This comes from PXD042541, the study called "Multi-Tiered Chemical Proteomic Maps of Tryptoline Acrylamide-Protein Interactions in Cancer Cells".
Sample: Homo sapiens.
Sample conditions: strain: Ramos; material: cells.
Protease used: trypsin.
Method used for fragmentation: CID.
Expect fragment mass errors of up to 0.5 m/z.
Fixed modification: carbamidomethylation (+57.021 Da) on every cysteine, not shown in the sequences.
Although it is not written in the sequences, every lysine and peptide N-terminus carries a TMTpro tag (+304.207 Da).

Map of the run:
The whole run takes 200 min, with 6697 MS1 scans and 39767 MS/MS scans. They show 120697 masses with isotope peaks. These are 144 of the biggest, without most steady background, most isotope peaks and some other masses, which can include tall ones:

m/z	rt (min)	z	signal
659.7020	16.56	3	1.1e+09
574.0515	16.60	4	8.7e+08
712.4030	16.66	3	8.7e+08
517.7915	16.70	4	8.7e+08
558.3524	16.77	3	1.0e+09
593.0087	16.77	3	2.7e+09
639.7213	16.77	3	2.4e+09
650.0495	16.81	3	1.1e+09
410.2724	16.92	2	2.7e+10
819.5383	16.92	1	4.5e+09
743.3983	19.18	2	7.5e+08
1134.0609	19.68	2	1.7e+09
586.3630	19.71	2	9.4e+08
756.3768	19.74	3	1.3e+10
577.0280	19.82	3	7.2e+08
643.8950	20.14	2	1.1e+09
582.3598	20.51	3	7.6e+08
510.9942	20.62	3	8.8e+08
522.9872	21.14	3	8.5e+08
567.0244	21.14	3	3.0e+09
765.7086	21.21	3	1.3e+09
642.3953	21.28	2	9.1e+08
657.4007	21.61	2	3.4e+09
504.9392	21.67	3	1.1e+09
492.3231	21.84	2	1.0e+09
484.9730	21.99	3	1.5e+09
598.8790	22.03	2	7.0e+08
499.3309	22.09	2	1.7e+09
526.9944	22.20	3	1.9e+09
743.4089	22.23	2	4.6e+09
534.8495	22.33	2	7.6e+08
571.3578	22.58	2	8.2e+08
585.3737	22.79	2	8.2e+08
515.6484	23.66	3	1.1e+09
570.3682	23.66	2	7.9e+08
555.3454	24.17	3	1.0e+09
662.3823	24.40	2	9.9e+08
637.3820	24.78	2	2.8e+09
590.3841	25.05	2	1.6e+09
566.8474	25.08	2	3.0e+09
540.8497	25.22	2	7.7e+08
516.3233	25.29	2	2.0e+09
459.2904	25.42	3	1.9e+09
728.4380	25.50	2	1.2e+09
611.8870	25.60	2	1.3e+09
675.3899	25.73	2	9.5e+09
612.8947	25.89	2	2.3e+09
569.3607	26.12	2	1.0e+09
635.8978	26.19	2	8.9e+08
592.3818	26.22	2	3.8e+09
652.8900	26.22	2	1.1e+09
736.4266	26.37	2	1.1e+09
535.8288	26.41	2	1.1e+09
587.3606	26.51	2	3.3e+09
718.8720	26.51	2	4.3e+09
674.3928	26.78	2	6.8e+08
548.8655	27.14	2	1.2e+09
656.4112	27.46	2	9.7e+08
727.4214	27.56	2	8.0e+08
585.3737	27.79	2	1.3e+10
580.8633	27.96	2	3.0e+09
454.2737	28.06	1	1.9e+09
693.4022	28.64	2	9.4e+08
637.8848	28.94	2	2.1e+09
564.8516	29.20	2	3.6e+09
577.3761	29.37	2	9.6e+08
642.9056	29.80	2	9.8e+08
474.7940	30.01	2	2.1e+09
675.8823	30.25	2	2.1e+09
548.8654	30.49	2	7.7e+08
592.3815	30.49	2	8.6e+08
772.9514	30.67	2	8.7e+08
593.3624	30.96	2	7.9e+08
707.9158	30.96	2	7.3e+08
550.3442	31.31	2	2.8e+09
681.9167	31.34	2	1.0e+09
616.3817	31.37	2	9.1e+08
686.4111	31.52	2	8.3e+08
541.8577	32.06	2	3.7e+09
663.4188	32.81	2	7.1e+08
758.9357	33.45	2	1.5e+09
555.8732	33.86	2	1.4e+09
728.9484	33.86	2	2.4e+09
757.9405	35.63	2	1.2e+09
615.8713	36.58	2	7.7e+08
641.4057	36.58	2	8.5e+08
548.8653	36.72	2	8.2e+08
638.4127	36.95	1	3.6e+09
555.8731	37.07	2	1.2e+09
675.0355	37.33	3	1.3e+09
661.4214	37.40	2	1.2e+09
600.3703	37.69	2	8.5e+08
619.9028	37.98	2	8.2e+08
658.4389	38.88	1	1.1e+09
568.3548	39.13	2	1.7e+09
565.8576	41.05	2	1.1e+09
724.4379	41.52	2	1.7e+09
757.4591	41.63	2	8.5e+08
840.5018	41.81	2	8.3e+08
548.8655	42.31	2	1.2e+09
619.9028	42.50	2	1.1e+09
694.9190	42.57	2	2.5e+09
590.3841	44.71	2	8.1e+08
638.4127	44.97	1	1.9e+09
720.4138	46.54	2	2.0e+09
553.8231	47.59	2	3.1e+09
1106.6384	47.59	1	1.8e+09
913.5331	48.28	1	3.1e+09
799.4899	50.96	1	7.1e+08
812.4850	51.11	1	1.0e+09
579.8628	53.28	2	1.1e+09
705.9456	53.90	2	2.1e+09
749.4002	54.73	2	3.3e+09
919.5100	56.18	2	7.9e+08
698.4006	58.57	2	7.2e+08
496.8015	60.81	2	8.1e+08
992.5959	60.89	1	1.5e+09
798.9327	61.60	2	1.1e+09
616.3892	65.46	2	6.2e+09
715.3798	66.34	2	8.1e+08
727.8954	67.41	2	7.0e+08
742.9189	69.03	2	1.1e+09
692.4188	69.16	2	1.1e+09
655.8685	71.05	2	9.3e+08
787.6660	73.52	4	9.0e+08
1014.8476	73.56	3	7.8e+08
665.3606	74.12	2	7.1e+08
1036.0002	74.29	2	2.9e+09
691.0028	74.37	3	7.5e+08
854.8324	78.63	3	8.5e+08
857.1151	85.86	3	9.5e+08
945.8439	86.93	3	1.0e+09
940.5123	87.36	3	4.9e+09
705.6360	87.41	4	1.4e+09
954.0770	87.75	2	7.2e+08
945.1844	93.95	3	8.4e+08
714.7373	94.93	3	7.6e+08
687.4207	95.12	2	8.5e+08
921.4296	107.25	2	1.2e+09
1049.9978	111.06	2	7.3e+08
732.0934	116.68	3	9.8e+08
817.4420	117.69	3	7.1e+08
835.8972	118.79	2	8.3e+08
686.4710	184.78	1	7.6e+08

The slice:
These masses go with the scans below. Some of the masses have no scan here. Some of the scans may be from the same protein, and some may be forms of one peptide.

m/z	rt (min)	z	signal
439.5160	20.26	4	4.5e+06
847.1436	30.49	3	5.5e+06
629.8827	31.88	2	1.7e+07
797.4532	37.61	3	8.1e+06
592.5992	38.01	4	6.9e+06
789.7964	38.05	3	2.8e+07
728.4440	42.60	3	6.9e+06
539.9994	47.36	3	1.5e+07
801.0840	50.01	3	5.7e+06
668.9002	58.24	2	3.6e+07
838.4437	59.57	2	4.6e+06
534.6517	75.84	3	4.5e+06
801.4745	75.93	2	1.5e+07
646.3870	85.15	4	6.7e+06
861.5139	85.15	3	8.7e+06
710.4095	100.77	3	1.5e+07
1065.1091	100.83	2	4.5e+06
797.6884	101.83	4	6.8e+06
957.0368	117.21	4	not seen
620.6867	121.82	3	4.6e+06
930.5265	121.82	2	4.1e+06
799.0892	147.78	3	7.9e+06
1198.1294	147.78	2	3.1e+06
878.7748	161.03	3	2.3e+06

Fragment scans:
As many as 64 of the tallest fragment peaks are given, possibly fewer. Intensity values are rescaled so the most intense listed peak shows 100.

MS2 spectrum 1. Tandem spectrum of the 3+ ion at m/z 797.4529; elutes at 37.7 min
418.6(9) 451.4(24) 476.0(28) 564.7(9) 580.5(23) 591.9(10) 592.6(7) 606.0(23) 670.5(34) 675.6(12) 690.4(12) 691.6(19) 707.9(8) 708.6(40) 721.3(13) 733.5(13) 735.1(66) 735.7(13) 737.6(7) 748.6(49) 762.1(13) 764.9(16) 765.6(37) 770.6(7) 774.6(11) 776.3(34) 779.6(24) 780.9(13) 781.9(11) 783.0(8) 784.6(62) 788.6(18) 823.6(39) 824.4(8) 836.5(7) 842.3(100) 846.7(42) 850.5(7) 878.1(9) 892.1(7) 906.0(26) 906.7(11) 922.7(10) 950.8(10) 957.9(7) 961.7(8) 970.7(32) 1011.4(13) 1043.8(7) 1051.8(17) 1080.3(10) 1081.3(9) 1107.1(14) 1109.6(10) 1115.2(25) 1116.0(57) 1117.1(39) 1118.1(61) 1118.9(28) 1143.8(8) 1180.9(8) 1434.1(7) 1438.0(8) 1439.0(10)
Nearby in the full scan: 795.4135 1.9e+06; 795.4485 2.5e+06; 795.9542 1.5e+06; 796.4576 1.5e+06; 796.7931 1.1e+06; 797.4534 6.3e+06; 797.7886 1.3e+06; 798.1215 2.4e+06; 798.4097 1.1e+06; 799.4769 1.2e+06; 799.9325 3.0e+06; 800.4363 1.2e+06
ID: KVNPYEEVDQEK
Match confidence: very high
Source protein: Mitochondrial genome maintenance exonuclease 1 (MGME1, Q9BQP7)
Interpreted peaks:
451.4	y1
476.0	b3²⁺
580.5	y2
606.0	b5²⁺
670.5	b6²⁺
691.6	y3-NH3
708.6	y3
721.3	y9²⁺
735.1	b7²⁺
737.6	b1
784.6	b8²⁺
823.6	y4
824.4	y4+i
842.3	b9²⁺
906.0	b10²⁺
922.7	y5 or a3
950.8	b3
961.7	b11-H2O²⁺
970.7	b11²⁺
1180.9	y7

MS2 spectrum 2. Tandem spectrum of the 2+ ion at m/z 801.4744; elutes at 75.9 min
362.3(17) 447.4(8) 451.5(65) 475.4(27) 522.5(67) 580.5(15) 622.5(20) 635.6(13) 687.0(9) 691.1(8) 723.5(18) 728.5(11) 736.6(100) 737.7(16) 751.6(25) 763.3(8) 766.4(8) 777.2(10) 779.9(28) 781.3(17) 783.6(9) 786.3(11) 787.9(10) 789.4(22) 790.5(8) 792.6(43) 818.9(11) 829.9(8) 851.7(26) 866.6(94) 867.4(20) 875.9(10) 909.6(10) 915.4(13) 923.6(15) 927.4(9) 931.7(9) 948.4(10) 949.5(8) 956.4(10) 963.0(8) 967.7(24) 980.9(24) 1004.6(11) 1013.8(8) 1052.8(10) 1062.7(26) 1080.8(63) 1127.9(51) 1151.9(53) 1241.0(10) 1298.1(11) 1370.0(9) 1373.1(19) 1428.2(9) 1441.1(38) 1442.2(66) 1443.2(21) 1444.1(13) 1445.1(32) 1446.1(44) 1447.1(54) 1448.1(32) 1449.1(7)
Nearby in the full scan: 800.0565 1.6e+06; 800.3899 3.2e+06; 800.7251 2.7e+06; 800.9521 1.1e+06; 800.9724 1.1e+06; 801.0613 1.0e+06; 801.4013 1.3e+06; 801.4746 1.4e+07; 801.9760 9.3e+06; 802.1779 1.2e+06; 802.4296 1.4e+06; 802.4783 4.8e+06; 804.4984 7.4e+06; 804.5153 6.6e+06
ID: GIFEDTIAK
Match confidence: very high
Source protein: DBF4-type zinc finger-containing protein 2 (ZDBF2, Q9HCK1)
Interpreted peaks:
362.3	b1
447.4	a2
451.5	y1
475.4	b2
522.5	y2
622.5	b3
635.6	y3
736.6	y4
737.7	y4+i
751.6	b4
792.6	parent-H2O²⁺
851.7	y5
866.6	b5
867.4	b5+i
967.7	b6
980.9	y6
1062.7	b7-H2O
1080.8	b7
1127.9	y7
1151.9	b8
1241.0	y8

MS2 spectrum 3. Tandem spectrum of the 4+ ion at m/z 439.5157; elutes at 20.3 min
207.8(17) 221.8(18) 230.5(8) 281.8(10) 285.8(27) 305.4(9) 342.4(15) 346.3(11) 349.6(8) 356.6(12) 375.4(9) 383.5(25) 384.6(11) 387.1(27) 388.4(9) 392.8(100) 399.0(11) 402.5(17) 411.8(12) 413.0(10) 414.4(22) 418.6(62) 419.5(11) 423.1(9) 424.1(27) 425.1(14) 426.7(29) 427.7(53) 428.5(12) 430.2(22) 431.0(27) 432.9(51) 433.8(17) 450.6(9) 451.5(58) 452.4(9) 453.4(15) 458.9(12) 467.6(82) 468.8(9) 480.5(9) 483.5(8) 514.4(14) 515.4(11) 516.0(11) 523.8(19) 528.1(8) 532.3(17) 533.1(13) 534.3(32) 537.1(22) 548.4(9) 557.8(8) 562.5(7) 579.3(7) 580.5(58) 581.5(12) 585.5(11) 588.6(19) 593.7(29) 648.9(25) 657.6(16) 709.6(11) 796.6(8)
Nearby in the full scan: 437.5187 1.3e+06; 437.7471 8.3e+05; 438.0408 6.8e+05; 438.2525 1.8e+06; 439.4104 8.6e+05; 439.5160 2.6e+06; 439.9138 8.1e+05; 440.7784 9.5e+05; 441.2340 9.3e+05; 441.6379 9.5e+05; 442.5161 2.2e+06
ID: HQIIHLEEK
Match confidence: very high
Source protein: Zinc finger protein 468 (ZNF468, Q5VIY5)
Interpreted peaks:
221.8	b1²⁺
285.8	b2²⁺
342.4	b3²⁺
392.8	b7³⁺
399.0	b4²⁺
411.8	y4²⁺
414.4	a1
451.5	y1
452.4	y1+i
467.6	b5²⁺
480.5	y5²⁺
523.8	b6²⁺
537.1	y6²⁺
562.5	y2-H2O
579.3	b7-H2O²⁺
580.5	y2
581.5	y2+i
588.6	b7²⁺
593.7	y7²⁺
657.6	y8²⁺
796.6	b4

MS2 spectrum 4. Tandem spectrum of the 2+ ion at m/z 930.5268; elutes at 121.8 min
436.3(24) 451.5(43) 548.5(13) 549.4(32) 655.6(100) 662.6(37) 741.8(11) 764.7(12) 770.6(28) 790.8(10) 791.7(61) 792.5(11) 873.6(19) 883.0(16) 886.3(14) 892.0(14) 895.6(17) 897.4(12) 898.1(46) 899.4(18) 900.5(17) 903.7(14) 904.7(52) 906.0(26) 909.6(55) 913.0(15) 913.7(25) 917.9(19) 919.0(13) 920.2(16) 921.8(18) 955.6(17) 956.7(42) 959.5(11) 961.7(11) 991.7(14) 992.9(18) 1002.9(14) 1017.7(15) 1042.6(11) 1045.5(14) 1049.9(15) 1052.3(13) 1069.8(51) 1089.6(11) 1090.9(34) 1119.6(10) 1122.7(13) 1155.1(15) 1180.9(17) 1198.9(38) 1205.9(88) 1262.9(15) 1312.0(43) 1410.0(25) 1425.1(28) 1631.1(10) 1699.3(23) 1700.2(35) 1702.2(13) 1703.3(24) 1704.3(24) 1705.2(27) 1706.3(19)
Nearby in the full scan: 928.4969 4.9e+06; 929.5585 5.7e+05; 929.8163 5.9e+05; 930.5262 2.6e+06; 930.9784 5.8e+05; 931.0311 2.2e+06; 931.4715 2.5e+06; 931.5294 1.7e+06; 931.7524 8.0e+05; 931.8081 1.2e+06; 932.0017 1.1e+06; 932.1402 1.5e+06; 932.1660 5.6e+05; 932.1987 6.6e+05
ID: MILELGEDGFK
Match confidence: very high
Source protein: Mitochondrial genome maintenance exonuclease 1 (MGME1, Q9BQP7)
Interpreted peaks:
436.3	b1
451.5	y1
549.4	b2
655.6	y3
662.6	b3
770.6	y4
791.7	b4
792.5	b4+i
904.7	b5
921.8	parent-H2O²⁺
956.7	y6
961.7	b6
1069.8	y7
1090.9	b7
1180.9	y8-H2O
1198.9	y8
1205.9	b8
1262.9	b9
1312.0	y9
1410.0	b10
1425.1	y10

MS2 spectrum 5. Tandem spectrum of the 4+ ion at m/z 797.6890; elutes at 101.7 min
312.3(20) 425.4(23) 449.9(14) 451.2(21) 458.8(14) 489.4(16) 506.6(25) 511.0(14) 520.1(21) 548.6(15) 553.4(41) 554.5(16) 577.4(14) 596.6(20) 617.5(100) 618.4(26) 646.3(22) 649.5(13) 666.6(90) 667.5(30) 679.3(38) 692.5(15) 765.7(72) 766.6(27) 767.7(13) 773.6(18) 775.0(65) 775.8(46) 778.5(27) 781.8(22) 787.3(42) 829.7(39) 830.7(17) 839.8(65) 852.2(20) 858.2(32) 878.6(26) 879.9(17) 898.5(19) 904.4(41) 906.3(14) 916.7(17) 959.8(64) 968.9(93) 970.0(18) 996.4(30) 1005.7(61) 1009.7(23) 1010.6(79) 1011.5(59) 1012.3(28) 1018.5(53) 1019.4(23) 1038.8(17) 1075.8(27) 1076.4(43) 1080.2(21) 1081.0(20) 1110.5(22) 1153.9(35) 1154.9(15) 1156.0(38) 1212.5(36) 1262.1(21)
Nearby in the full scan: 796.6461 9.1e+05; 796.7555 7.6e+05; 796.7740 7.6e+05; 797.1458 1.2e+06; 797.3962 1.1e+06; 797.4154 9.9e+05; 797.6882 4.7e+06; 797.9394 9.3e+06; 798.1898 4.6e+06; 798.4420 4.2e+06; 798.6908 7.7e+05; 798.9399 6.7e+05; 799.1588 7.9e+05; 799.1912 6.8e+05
ID: LAQPDSLSKEEEVDCLVLQLHR
Match confidence: very high
Source protein: MIF4G domain-containing protein (MIF4GD, A9UHW6)
Interpreted peaks:
312.3	y2
425.4	y3
489.4	b2
520.1	y8²⁺
553.4	y4
554.5	y4+i
617.5	b3
618.4	b3+i
649.5	y5-NH3
666.6	y5
667.5	y5+i
765.7	y6
766.6	y6+i
775.0	b9²⁺
787.3	y17³⁺
829.7	b5
830.7	b5+i
839.8	b10²⁺
858.2	y19³⁺
878.6	y7
904.4	b11²⁺
916.7	b6
968.9	b12²⁺
1005.7	b21³⁺
1018.5	b13²⁺
1038.8	y8
1075.8	b14²⁺
1080.2	y15²⁺
1153.9	y9
1154.9	y9+i
1156.0	b15²⁺
1212.5	b16²⁺
1262.1	b17²⁺

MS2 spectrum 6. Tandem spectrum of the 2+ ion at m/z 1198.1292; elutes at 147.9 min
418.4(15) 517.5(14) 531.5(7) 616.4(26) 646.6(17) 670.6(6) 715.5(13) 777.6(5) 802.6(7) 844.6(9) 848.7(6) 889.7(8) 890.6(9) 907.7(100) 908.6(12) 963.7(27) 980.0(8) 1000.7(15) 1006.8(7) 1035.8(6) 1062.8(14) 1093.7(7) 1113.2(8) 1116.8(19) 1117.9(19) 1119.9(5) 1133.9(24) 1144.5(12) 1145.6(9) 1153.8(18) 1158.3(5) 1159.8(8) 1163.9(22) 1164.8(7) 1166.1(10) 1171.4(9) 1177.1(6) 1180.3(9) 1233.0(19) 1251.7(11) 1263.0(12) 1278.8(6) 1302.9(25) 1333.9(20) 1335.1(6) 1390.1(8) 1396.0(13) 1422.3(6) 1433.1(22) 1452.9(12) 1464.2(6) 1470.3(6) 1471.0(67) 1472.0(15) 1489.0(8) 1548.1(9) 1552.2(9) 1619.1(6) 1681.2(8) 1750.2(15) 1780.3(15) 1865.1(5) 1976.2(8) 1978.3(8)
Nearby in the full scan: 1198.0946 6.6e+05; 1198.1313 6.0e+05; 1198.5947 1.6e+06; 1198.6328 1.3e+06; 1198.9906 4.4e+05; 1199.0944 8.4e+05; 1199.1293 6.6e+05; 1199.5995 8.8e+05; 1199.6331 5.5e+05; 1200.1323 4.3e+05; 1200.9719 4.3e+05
ID: LLDMADVAVYGVEVPGTEGR
Match confidence: very high
Source protein: Long-chain fatty acid transport protein 4 (SLC27A4, Q6P1M0)
Interpreted peaks:
418.4	b1
531.5	b2
616.4	y6
646.6	b3
715.5	y7
777.6	b4
844.6	y8
848.7	b5
963.7	b6
1000.7	y10
1062.8	b7
1116.8	b8-NH3
1133.9	b8
1163.9	y11
1164.8	y11+i
1233.0	b9
1263.0	y12
1333.9	y13
1335.1	y13+i
1396.0	b10
1433.1	y14
1452.9	b11
1548.1	y15
1552.2	b12
1619.1	y16
1681.2	b13
1750.2	y17
1780.3	b14
1865.1	y18
1978.3	y19

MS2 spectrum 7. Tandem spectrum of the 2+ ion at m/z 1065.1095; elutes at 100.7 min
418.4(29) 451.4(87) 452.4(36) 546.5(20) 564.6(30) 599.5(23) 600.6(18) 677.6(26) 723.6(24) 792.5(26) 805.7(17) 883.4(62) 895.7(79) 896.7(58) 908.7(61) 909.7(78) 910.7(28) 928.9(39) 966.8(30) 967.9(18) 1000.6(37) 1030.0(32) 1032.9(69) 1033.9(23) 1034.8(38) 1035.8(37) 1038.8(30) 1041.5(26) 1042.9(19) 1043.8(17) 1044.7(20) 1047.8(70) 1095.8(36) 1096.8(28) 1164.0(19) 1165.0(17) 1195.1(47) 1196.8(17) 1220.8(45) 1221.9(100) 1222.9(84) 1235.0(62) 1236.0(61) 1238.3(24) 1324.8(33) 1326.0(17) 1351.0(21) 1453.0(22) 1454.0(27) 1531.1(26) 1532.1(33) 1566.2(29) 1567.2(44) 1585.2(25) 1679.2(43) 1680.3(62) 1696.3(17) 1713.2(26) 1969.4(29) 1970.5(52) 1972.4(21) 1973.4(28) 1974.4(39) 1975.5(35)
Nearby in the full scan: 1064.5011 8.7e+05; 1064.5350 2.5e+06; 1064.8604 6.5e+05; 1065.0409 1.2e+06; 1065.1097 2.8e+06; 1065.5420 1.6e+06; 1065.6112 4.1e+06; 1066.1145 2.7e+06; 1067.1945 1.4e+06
ID: IQSFDAETQQLLK
Match confidence: very high
Source protein: MIF4G domain-containing protein (MIF4GD, A9UHW6)
Interpreted peaks:
418.4	b1
451.4	y1
452.4	y1+i
546.5	b2
564.6	y2
677.6	y3
792.5	y11²⁺
805.7	y4
895.7	b5
896.7	b5+i
966.8	b6
967.9	b6+i
1034.8	y6
1095.8	b7
1096.8	b7+i
1164.0	y7
1165.0	y7+i
1196.8	b8
1235.0	y8
1324.8	b9
1326.0	b9+i
1453.0	b10
1566.2	b11
1679.2	b12

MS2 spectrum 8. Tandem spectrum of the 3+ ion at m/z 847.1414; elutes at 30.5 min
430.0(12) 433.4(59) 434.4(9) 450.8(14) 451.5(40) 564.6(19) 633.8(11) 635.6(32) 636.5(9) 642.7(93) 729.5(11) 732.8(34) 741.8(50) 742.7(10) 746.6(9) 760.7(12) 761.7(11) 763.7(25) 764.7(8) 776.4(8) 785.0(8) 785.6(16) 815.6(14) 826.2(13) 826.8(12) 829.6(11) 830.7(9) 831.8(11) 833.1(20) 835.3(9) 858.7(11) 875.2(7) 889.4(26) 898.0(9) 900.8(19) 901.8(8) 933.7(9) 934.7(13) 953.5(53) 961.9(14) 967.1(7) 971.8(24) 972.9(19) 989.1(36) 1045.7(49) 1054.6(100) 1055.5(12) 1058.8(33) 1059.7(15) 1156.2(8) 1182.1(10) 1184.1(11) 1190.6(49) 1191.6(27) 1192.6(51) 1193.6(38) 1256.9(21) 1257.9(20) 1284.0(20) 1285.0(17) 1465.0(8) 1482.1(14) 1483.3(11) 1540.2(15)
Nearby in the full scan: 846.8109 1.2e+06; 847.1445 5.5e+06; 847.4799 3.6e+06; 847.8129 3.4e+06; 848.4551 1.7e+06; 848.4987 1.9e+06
ID: QPAQELSPTPGGTAHQALK
Match confidence: very high
Source protein: Centrosomal protein of 131 kDa (CEP131, Q9UPN4)
Interpreted peaks:
433.4	b1
434.4	b1+i
451.5	y1
564.6	y2
635.6	y3
636.5	y3+i
642.7	y10²⁺
729.5	b4
741.8	y12²⁺
746.6	y4-NH3
763.7	y4
764.7	y4+i
785.0	y13²⁺ or b13²⁺
858.7	b5
889.4	b15²⁺
900.8	y5
901.8	y5+i
953.5	b16²⁺
971.8	y6 or b6
1058.8	b7
1059.7	b7+i
1256.9	b9
1257.9	b9+i
1284.0	y10
1285.0	y10+i
1465.0	y12-NH3
1482.1	y12
1483.3	y12+i

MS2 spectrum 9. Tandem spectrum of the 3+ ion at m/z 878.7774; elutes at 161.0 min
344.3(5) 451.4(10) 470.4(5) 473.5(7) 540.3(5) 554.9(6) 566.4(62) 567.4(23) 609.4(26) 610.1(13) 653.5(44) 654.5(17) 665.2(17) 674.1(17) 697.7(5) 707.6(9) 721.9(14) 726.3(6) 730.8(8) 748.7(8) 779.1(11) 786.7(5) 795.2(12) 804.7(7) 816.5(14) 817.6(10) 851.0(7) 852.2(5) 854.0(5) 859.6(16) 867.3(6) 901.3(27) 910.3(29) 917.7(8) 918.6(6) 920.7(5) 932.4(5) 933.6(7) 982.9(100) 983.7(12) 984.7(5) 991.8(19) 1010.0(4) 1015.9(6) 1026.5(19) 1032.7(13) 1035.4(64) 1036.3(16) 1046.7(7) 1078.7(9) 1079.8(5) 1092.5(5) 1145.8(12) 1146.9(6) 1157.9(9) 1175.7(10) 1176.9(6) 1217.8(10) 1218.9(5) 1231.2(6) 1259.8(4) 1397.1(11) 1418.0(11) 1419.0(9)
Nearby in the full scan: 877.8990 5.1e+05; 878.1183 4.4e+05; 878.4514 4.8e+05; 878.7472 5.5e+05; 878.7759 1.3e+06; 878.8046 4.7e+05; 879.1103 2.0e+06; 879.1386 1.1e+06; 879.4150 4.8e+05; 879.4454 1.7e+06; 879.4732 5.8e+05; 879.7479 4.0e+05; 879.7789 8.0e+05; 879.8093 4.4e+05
ID: LCEPEVLNSLEETYSPFFR
Match confidence: very high
Source protein: Zinc finger CCCH domain-containing protein 14 (ZC3H14, Q6PJT7)
Interpreted peaks:
451.4	y3-H2O
566.4	y4
567.4	y4+i
653.5	y5
654.5	y5+i
665.2	b9-H2O²⁺
674.1	b9²⁺
707.6	b3
730.8	b10²⁺
795.2	b11²⁺
804.7	b4
816.5	y6
859.6	b12²⁺
901.3	b13-H2O²⁺
910.3	b13²⁺
917.7	y7
933.6	b5
982.9	b14-H2O²⁺
991.8	b14²⁺
1032.7	b6
1035.4	b15²⁺
1046.7	y8
1145.8	b7
1146.9	b7+i
1175.7	y9
1259.8	b8

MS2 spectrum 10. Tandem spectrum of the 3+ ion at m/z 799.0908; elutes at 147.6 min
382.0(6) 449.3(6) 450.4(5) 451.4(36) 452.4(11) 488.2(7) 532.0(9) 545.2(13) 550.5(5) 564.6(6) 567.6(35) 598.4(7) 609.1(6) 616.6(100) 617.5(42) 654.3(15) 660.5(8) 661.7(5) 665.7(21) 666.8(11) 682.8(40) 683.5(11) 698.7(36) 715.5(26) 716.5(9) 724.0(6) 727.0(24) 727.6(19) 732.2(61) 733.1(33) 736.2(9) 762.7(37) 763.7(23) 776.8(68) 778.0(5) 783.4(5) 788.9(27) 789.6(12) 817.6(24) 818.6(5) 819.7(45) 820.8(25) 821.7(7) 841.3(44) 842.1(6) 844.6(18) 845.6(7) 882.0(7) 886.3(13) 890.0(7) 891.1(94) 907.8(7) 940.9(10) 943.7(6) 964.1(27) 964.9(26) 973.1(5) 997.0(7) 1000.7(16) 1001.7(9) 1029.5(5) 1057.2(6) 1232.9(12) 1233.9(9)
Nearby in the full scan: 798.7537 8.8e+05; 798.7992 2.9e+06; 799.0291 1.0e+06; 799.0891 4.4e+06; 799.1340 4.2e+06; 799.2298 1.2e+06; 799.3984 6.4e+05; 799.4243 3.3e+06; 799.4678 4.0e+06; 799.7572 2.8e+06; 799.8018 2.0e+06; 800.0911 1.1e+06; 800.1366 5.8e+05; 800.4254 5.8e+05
Same neutral mass as scan 6, at another charge and at about the same time. The peaks in common include scan 6's b9, y6, y7, y8 and y10.
ID: LLDMADVAVYGVEVPGTEGR
Match confidence: high
Source protein: Long-chain fatty acid transport protein 4 (SLC27A4, Q6P1M0)
Interpreted peaks:
532.0	b7²⁺
567.6	b8²⁺
598.4	y6-H2O
616.6	y6
617.5	y6+i
698.7	b10²⁺
715.5	y7
716.5	y7+i
727.0	b11²⁺
776.8	b12²⁺
841.3	b13²⁺
844.6	y8
845.6	y8+i
943.7	y9
1000.7	y10
1001.7	y10+i
1232.9	b9
1233.9	b9+i

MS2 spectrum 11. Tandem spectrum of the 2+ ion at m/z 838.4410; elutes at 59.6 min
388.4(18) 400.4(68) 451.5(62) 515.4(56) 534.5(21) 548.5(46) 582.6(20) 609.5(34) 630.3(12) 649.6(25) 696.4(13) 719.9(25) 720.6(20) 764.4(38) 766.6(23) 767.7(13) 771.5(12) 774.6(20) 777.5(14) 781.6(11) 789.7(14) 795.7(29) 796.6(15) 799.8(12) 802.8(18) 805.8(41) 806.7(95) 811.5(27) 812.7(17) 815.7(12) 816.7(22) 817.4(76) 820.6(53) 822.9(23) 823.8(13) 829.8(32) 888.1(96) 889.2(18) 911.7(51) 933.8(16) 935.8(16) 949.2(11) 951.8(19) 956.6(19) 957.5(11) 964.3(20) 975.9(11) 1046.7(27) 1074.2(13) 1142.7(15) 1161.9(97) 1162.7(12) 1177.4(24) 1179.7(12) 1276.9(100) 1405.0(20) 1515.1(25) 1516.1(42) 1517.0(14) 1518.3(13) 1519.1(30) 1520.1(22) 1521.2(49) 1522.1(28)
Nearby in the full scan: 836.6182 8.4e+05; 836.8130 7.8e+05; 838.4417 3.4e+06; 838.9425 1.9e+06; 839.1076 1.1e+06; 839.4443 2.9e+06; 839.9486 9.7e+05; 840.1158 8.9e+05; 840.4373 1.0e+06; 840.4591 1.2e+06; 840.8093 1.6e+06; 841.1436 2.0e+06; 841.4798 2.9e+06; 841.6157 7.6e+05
ID: GATWNVLDDQPR
Match confidence: very high
Source protein: Centrosomal protein of 131 kDa (CEP131, Q9UPN4)
Interpreted peaks:
400.4	y3
515.4	y4
534.5	b3
630.3	y5
720.6	b4
829.8	parent-H2O²⁺
933.8	b6
956.6	y8
957.5	y8+i
1046.7	b7
1142.7	y9
1161.9	b8
1162.7	b8+i

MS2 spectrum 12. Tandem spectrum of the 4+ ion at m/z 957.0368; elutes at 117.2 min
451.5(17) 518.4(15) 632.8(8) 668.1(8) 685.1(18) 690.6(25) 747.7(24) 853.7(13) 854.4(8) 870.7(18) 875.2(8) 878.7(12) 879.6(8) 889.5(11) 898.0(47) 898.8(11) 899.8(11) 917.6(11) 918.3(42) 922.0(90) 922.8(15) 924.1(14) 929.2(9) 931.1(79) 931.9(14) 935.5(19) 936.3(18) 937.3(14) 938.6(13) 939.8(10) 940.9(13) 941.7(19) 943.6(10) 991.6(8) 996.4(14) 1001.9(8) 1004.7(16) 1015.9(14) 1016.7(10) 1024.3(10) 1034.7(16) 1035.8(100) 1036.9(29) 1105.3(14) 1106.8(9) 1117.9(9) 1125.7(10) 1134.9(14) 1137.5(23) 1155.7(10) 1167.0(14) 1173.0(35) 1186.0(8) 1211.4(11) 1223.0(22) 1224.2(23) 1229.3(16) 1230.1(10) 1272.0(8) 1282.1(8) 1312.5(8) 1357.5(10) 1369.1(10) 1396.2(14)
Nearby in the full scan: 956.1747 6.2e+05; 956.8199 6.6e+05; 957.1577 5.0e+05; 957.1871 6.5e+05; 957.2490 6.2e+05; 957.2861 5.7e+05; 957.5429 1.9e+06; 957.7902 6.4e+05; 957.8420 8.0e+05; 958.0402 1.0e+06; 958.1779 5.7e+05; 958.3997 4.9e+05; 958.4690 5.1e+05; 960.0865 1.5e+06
ID: AKDVIEDNPDEPVLEALPHVPPSFVGK
Match confidence: very high
Source protein: DBF4-type zinc finger-containing protein 2 (ZDBF2, Q9HCK1)
Interpreted peaks:
451.5	y1
685.1	y10²⁺
690.6	b7²⁺
747.7	b8²⁺
853.7	b10²⁺
918.3	b11²⁺
931.1	b20³⁺
935.5	y23³⁺
996.4	y16²⁺
1004.7	b4-H2O
1035.8	y7
1036.9	y7+i
1134.9	y8
1137.5	b15²⁺
1167.0	y19²⁺
1173.0	b16²⁺
1224.2	y20²⁺
1229.3	b17²⁺
1272.0	y9
1369.1	y10
1396.2	b20²⁺

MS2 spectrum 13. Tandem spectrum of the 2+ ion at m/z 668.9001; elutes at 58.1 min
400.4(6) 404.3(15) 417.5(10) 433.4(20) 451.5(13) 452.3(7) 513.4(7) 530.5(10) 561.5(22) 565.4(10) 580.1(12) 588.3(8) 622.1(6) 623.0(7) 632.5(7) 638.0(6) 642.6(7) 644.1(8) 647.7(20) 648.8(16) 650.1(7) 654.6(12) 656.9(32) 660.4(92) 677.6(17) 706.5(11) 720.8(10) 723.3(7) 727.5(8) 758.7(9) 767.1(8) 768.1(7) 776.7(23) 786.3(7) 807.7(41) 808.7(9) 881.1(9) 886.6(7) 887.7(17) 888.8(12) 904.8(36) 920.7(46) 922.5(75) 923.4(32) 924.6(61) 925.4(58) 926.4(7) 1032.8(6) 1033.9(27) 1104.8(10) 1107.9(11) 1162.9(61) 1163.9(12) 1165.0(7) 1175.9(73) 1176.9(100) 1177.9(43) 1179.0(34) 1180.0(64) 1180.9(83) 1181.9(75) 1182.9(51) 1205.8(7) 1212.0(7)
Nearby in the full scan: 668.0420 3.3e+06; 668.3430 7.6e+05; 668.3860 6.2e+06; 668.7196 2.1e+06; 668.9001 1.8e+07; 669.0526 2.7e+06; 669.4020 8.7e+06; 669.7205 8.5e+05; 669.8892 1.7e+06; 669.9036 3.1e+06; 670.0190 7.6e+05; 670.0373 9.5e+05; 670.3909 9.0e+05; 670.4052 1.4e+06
ID: QQVFLLER
Match confidence: very high
Source protein: Mitochondrial genome maintenance exonuclease 1 (MGME1, Q9BQP7)
Interpreted peaks:
400.4	y3-NH3
417.5	y3
433.4	b1
513.4	y4-NH3
530.5	y4
561.5	b2
632.5	a3
642.6	b3-H2O
677.6	y5
758.7	y6-H2O
776.7	y6
807.7	b4
808.7	b4+i
886.6	y7-H2O
887.7	y7-NH3
888.8	y7-NH3+i
904.8	y7
920.7	b5
1033.9	b6
1162.9	b7
1163.9	b7+i

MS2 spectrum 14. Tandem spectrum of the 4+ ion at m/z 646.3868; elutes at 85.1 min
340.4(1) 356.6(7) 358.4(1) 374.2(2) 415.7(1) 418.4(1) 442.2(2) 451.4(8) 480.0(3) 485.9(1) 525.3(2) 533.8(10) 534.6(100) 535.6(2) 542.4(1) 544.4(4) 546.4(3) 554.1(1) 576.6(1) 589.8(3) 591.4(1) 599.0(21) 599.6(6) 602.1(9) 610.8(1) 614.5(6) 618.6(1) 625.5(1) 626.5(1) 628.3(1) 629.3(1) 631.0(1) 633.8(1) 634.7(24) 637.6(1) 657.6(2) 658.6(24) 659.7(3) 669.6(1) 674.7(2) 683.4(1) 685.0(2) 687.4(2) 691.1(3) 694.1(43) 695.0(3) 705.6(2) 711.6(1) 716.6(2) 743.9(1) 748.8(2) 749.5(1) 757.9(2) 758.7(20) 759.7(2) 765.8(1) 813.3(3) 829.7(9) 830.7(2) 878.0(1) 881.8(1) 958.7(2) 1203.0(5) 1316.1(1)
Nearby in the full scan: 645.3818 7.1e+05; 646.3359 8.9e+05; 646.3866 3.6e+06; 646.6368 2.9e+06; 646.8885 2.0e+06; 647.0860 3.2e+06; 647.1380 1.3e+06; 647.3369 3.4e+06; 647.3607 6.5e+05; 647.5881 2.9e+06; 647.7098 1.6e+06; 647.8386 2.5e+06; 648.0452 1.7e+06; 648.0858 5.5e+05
ID: GLSSVPEIAEVEPSKK
Match confidence: high
Source protein: Microtubule-associated protein 2 (MAP2, P11137)
Interpreted peaks:
451.4	y1
534.6	y4²⁺ or a3
599.0	y5²⁺
694.1	b11²⁺
758.7	b12²⁺
958.7	y12-H2O²⁺

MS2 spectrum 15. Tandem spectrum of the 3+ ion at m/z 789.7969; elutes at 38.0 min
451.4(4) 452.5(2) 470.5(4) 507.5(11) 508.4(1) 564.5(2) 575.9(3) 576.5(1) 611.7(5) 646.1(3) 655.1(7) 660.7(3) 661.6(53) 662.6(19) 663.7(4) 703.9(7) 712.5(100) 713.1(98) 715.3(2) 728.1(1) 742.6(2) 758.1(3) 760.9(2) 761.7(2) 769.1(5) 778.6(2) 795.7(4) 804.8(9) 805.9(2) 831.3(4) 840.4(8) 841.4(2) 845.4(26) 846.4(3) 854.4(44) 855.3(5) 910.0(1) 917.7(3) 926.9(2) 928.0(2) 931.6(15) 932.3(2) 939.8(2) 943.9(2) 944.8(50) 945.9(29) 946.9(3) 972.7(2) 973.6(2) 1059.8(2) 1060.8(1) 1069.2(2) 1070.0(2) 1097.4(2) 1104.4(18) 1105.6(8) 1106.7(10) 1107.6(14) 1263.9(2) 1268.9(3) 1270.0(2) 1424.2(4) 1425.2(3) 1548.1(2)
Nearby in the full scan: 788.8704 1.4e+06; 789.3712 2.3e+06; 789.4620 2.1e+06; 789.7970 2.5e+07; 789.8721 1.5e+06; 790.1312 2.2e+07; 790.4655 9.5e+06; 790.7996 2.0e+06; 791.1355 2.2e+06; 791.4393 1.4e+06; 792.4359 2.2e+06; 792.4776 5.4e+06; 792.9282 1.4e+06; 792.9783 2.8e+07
ID: SDKPNASDPSVPLK
Match confidence: very high
Source protein: Mitochondrial genome maintenance exonuclease 1 (MGME1, Q9BQP7)
Interpreted peaks:
451.4	y1
470.5	b3²⁺
507.5	b2
508.4	b2+i
611.7	b6²⁺
646.1	b7-H2O²⁺
655.1	b7²⁺
661.6	y3
662.6	y3+i
712.5	b8²⁺
742.6	y4-H2O
795.7	b10-H2O²⁺
804.8	b10²⁺
845.4	b11-H2O²⁺
854.4	b11²⁺
931.6	y12²⁺
944.8	y6
945.9	y6+i

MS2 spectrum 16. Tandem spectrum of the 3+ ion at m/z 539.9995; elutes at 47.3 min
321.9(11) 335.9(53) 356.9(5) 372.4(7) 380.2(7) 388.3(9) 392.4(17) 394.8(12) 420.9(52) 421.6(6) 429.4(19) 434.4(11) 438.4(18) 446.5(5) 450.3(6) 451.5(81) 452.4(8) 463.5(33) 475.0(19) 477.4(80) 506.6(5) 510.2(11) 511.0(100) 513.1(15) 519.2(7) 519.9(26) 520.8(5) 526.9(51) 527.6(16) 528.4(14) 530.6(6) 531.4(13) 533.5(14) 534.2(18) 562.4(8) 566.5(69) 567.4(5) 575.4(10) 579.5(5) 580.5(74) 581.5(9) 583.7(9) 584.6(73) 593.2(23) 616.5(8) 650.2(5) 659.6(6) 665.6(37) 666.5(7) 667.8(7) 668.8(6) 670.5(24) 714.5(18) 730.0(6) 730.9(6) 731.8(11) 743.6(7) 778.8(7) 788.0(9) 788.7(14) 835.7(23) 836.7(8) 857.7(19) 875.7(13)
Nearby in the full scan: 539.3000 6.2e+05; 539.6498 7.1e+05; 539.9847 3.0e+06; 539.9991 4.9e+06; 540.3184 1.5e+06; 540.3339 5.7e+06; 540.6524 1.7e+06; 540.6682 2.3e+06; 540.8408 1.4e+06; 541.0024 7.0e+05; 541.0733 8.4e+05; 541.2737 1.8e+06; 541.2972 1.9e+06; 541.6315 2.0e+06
ID: EVHIGLVDK
Match confidence: very high
Source protein: DBF4-type zinc finger-containing protein 2 (ZDBF2, Q9HCK1)
Interpreted peaks:
335.9	b3²⁺
392.4	b4²⁺
420.9	b5²⁺
434.4	b1
451.5	y1
452.4	y1+i
475.0	y6²⁺
477.4	b6²⁺
526.9	b7²⁺
533.5	b2
534.2	parent-H2O³⁺
566.5	y2
567.4	y2+i
575.4	b8-H2O²⁺
584.6	b8²⁺
593.2	y8²⁺
665.6	y3
666.5	y3+i
670.5	b3
778.8	y4
835.7	y5
836.7	y5+i

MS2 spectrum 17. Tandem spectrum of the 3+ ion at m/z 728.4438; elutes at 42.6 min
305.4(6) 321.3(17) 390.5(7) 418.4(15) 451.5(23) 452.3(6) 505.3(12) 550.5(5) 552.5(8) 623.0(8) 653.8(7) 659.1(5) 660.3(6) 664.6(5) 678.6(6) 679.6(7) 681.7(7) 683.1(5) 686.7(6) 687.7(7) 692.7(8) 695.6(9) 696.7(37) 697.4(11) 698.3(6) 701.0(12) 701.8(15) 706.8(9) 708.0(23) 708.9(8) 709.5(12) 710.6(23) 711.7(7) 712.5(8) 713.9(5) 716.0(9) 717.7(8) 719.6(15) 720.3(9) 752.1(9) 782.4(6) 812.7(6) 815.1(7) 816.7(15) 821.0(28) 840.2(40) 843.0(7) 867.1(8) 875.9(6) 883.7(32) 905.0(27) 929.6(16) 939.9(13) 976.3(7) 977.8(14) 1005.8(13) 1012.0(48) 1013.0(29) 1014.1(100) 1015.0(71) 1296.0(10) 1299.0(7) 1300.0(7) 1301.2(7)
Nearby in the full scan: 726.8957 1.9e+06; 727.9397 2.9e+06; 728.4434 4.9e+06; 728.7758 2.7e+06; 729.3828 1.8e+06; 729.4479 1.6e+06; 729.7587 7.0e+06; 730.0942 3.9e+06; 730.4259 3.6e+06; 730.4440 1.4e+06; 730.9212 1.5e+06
ID: ISPPIKEEETK
Match confidence: very high
Source protein: Zinc finger CCCH domain-containing protein 14 (ZC3H14, Q6PJT7)
Interpreted peaks:
390.5	a1
418.4	b1
451.5	y1
452.3	y1+i
505.3	b2
552.5	y2
623.0	b6²⁺
686.7	y6²⁺
687.7	b7²⁺
752.1	b8²⁺
812.7	b5
816.7	b9²⁺
840.2	y9²⁺
867.1	b10²⁺
883.7	y10²⁺

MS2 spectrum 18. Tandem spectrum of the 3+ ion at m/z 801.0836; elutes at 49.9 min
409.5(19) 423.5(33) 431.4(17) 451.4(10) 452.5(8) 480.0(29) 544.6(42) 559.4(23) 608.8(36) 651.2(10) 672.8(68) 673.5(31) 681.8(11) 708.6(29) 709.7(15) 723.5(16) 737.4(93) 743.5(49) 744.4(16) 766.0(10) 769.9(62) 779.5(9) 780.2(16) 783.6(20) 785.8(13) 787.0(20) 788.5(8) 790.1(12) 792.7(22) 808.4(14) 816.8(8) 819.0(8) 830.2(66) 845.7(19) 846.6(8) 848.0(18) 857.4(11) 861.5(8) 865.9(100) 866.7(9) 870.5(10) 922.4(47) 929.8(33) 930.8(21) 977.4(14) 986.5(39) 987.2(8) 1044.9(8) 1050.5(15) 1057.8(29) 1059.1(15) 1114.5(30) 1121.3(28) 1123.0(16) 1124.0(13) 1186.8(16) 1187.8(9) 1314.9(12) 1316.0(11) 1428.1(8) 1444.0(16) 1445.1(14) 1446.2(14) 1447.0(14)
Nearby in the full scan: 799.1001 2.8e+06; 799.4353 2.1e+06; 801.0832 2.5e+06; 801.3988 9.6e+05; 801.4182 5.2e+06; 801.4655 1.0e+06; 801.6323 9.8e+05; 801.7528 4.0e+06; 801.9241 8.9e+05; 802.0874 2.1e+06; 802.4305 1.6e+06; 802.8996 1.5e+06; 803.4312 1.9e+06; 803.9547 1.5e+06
ID: FQQHLEQEQWALQQQR
Match confidence: very high
Source protein: Centrosomal protein of 131 kDa (CEP131, Q9UPN4)
Interpreted peaks:
423.5	b4²⁺
431.4	y3
480.0	b5²⁺
544.6	b6²⁺
559.4	y4
608.8	b7²⁺
672.8	b8²⁺ or y5
708.6	b3
709.7	b3+i
743.5	y6
744.4	y6+i
830.2	b10²⁺
845.7	b4
846.6	b4+i
865.9	b11²⁺
922.4	b12²⁺
929.8	y7
930.8	y7+i
977.4	b13-H2O²⁺
986.5	b13²⁺
1050.5	b14²⁺
1057.8	y8
1114.5	b15²⁺
1186.8	y9
1187.8	y9+i
1314.9	y10
1316.0	y10+i
1444.0	y11
1445.1	y11+i

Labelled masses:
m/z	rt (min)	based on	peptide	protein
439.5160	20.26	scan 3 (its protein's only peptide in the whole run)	HQIIHLEEK	ZNF468 (rests on one peptide)
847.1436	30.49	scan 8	QPAQELSPTPGGTAHQALK	CEP131
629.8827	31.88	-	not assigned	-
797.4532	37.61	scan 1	KVNPYEEVDQEK	MGME1
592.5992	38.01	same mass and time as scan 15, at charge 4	SDKPNASDPSVPLK	MGME1
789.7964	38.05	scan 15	SDKPNASDPSVPLK	MGME1
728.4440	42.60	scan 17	ISPPIKEEETK	ZC3H14
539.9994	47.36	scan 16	EVHIGLVDK	ZDBF2
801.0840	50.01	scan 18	FQQHLEQEQWALQQQR	CEP131
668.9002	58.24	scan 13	QQVFLLER	MGME1
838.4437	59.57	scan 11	GATWNVLDDQPR	CEP131
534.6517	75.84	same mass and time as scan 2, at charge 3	GIFEDTIAK	ZDBF2
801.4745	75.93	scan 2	GIFEDTIAK	ZDBF2
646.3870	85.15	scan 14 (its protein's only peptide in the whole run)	GLSSVPEIAEVEPSKK	MAP2 (rests on one peptide)
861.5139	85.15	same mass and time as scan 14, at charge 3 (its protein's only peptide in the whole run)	GLSSVPEIAEVEPSKK	MAP2 (rests on one peptide)
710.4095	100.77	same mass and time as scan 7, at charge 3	IQSFDAETQQLLK	MIF4GD
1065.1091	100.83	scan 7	IQSFDAETQQLLK	MIF4GD
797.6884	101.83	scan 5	LAQPDSLSKEEEVDCLVLQLHR	MIF4GD
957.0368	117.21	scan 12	AKDVIEDNPDEPVLEALPHVPPSFVGK	ZDBF2
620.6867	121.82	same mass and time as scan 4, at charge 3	MILELGEDGFK	MGME1
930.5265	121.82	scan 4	MILELGEDGFK	MGME1
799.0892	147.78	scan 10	LLDMADVAVYGVEVPGTEGR	SLC27A4
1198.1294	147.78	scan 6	LLDMADVAVYGVEVPGTEGR	SLC27A4
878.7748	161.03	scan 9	LCEPEVLNSLEETYSPFFR	ZC3H14

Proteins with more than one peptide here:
- Scans 1, 4, 13 and 15: 4 peptides of Mitochondrial genome maintenance exonuclease 1 (MGME1, Q9BQP7). These scans cover residues 40-51, 109-122, 144-151 and 156-166 of its 344 residues.
- Scans 2, 12 and 16: 3 peptides of DBF4-type zinc finger-containing protein 2 (ZDBF2, Q9HCK1). These scans cover residues 320-328, 521-529 and 1804-1830 of its 2354 residues.
- Scans 5 and 7: 2 peptides of MIF4G domain-containing protein (MIF4GD, A9UHW6). These scans cover residues 11-23 and 136-157 of its 222 residues.
- Scans 8, 11 and 18: 3 peptides of Centrosomal protein of 131 kDa (CEP131, Q9UPN4). These scans cover residues 123-134, 375-393 and 778-793 of its 1083 residues.
- Scans 9 and 17: 2 peptides of Zinc finger CCCH domain-containing protein 14 (ZC3H14, Q6PJT7). These scans cover residues 260-278 and 408-418 of its 736 residues.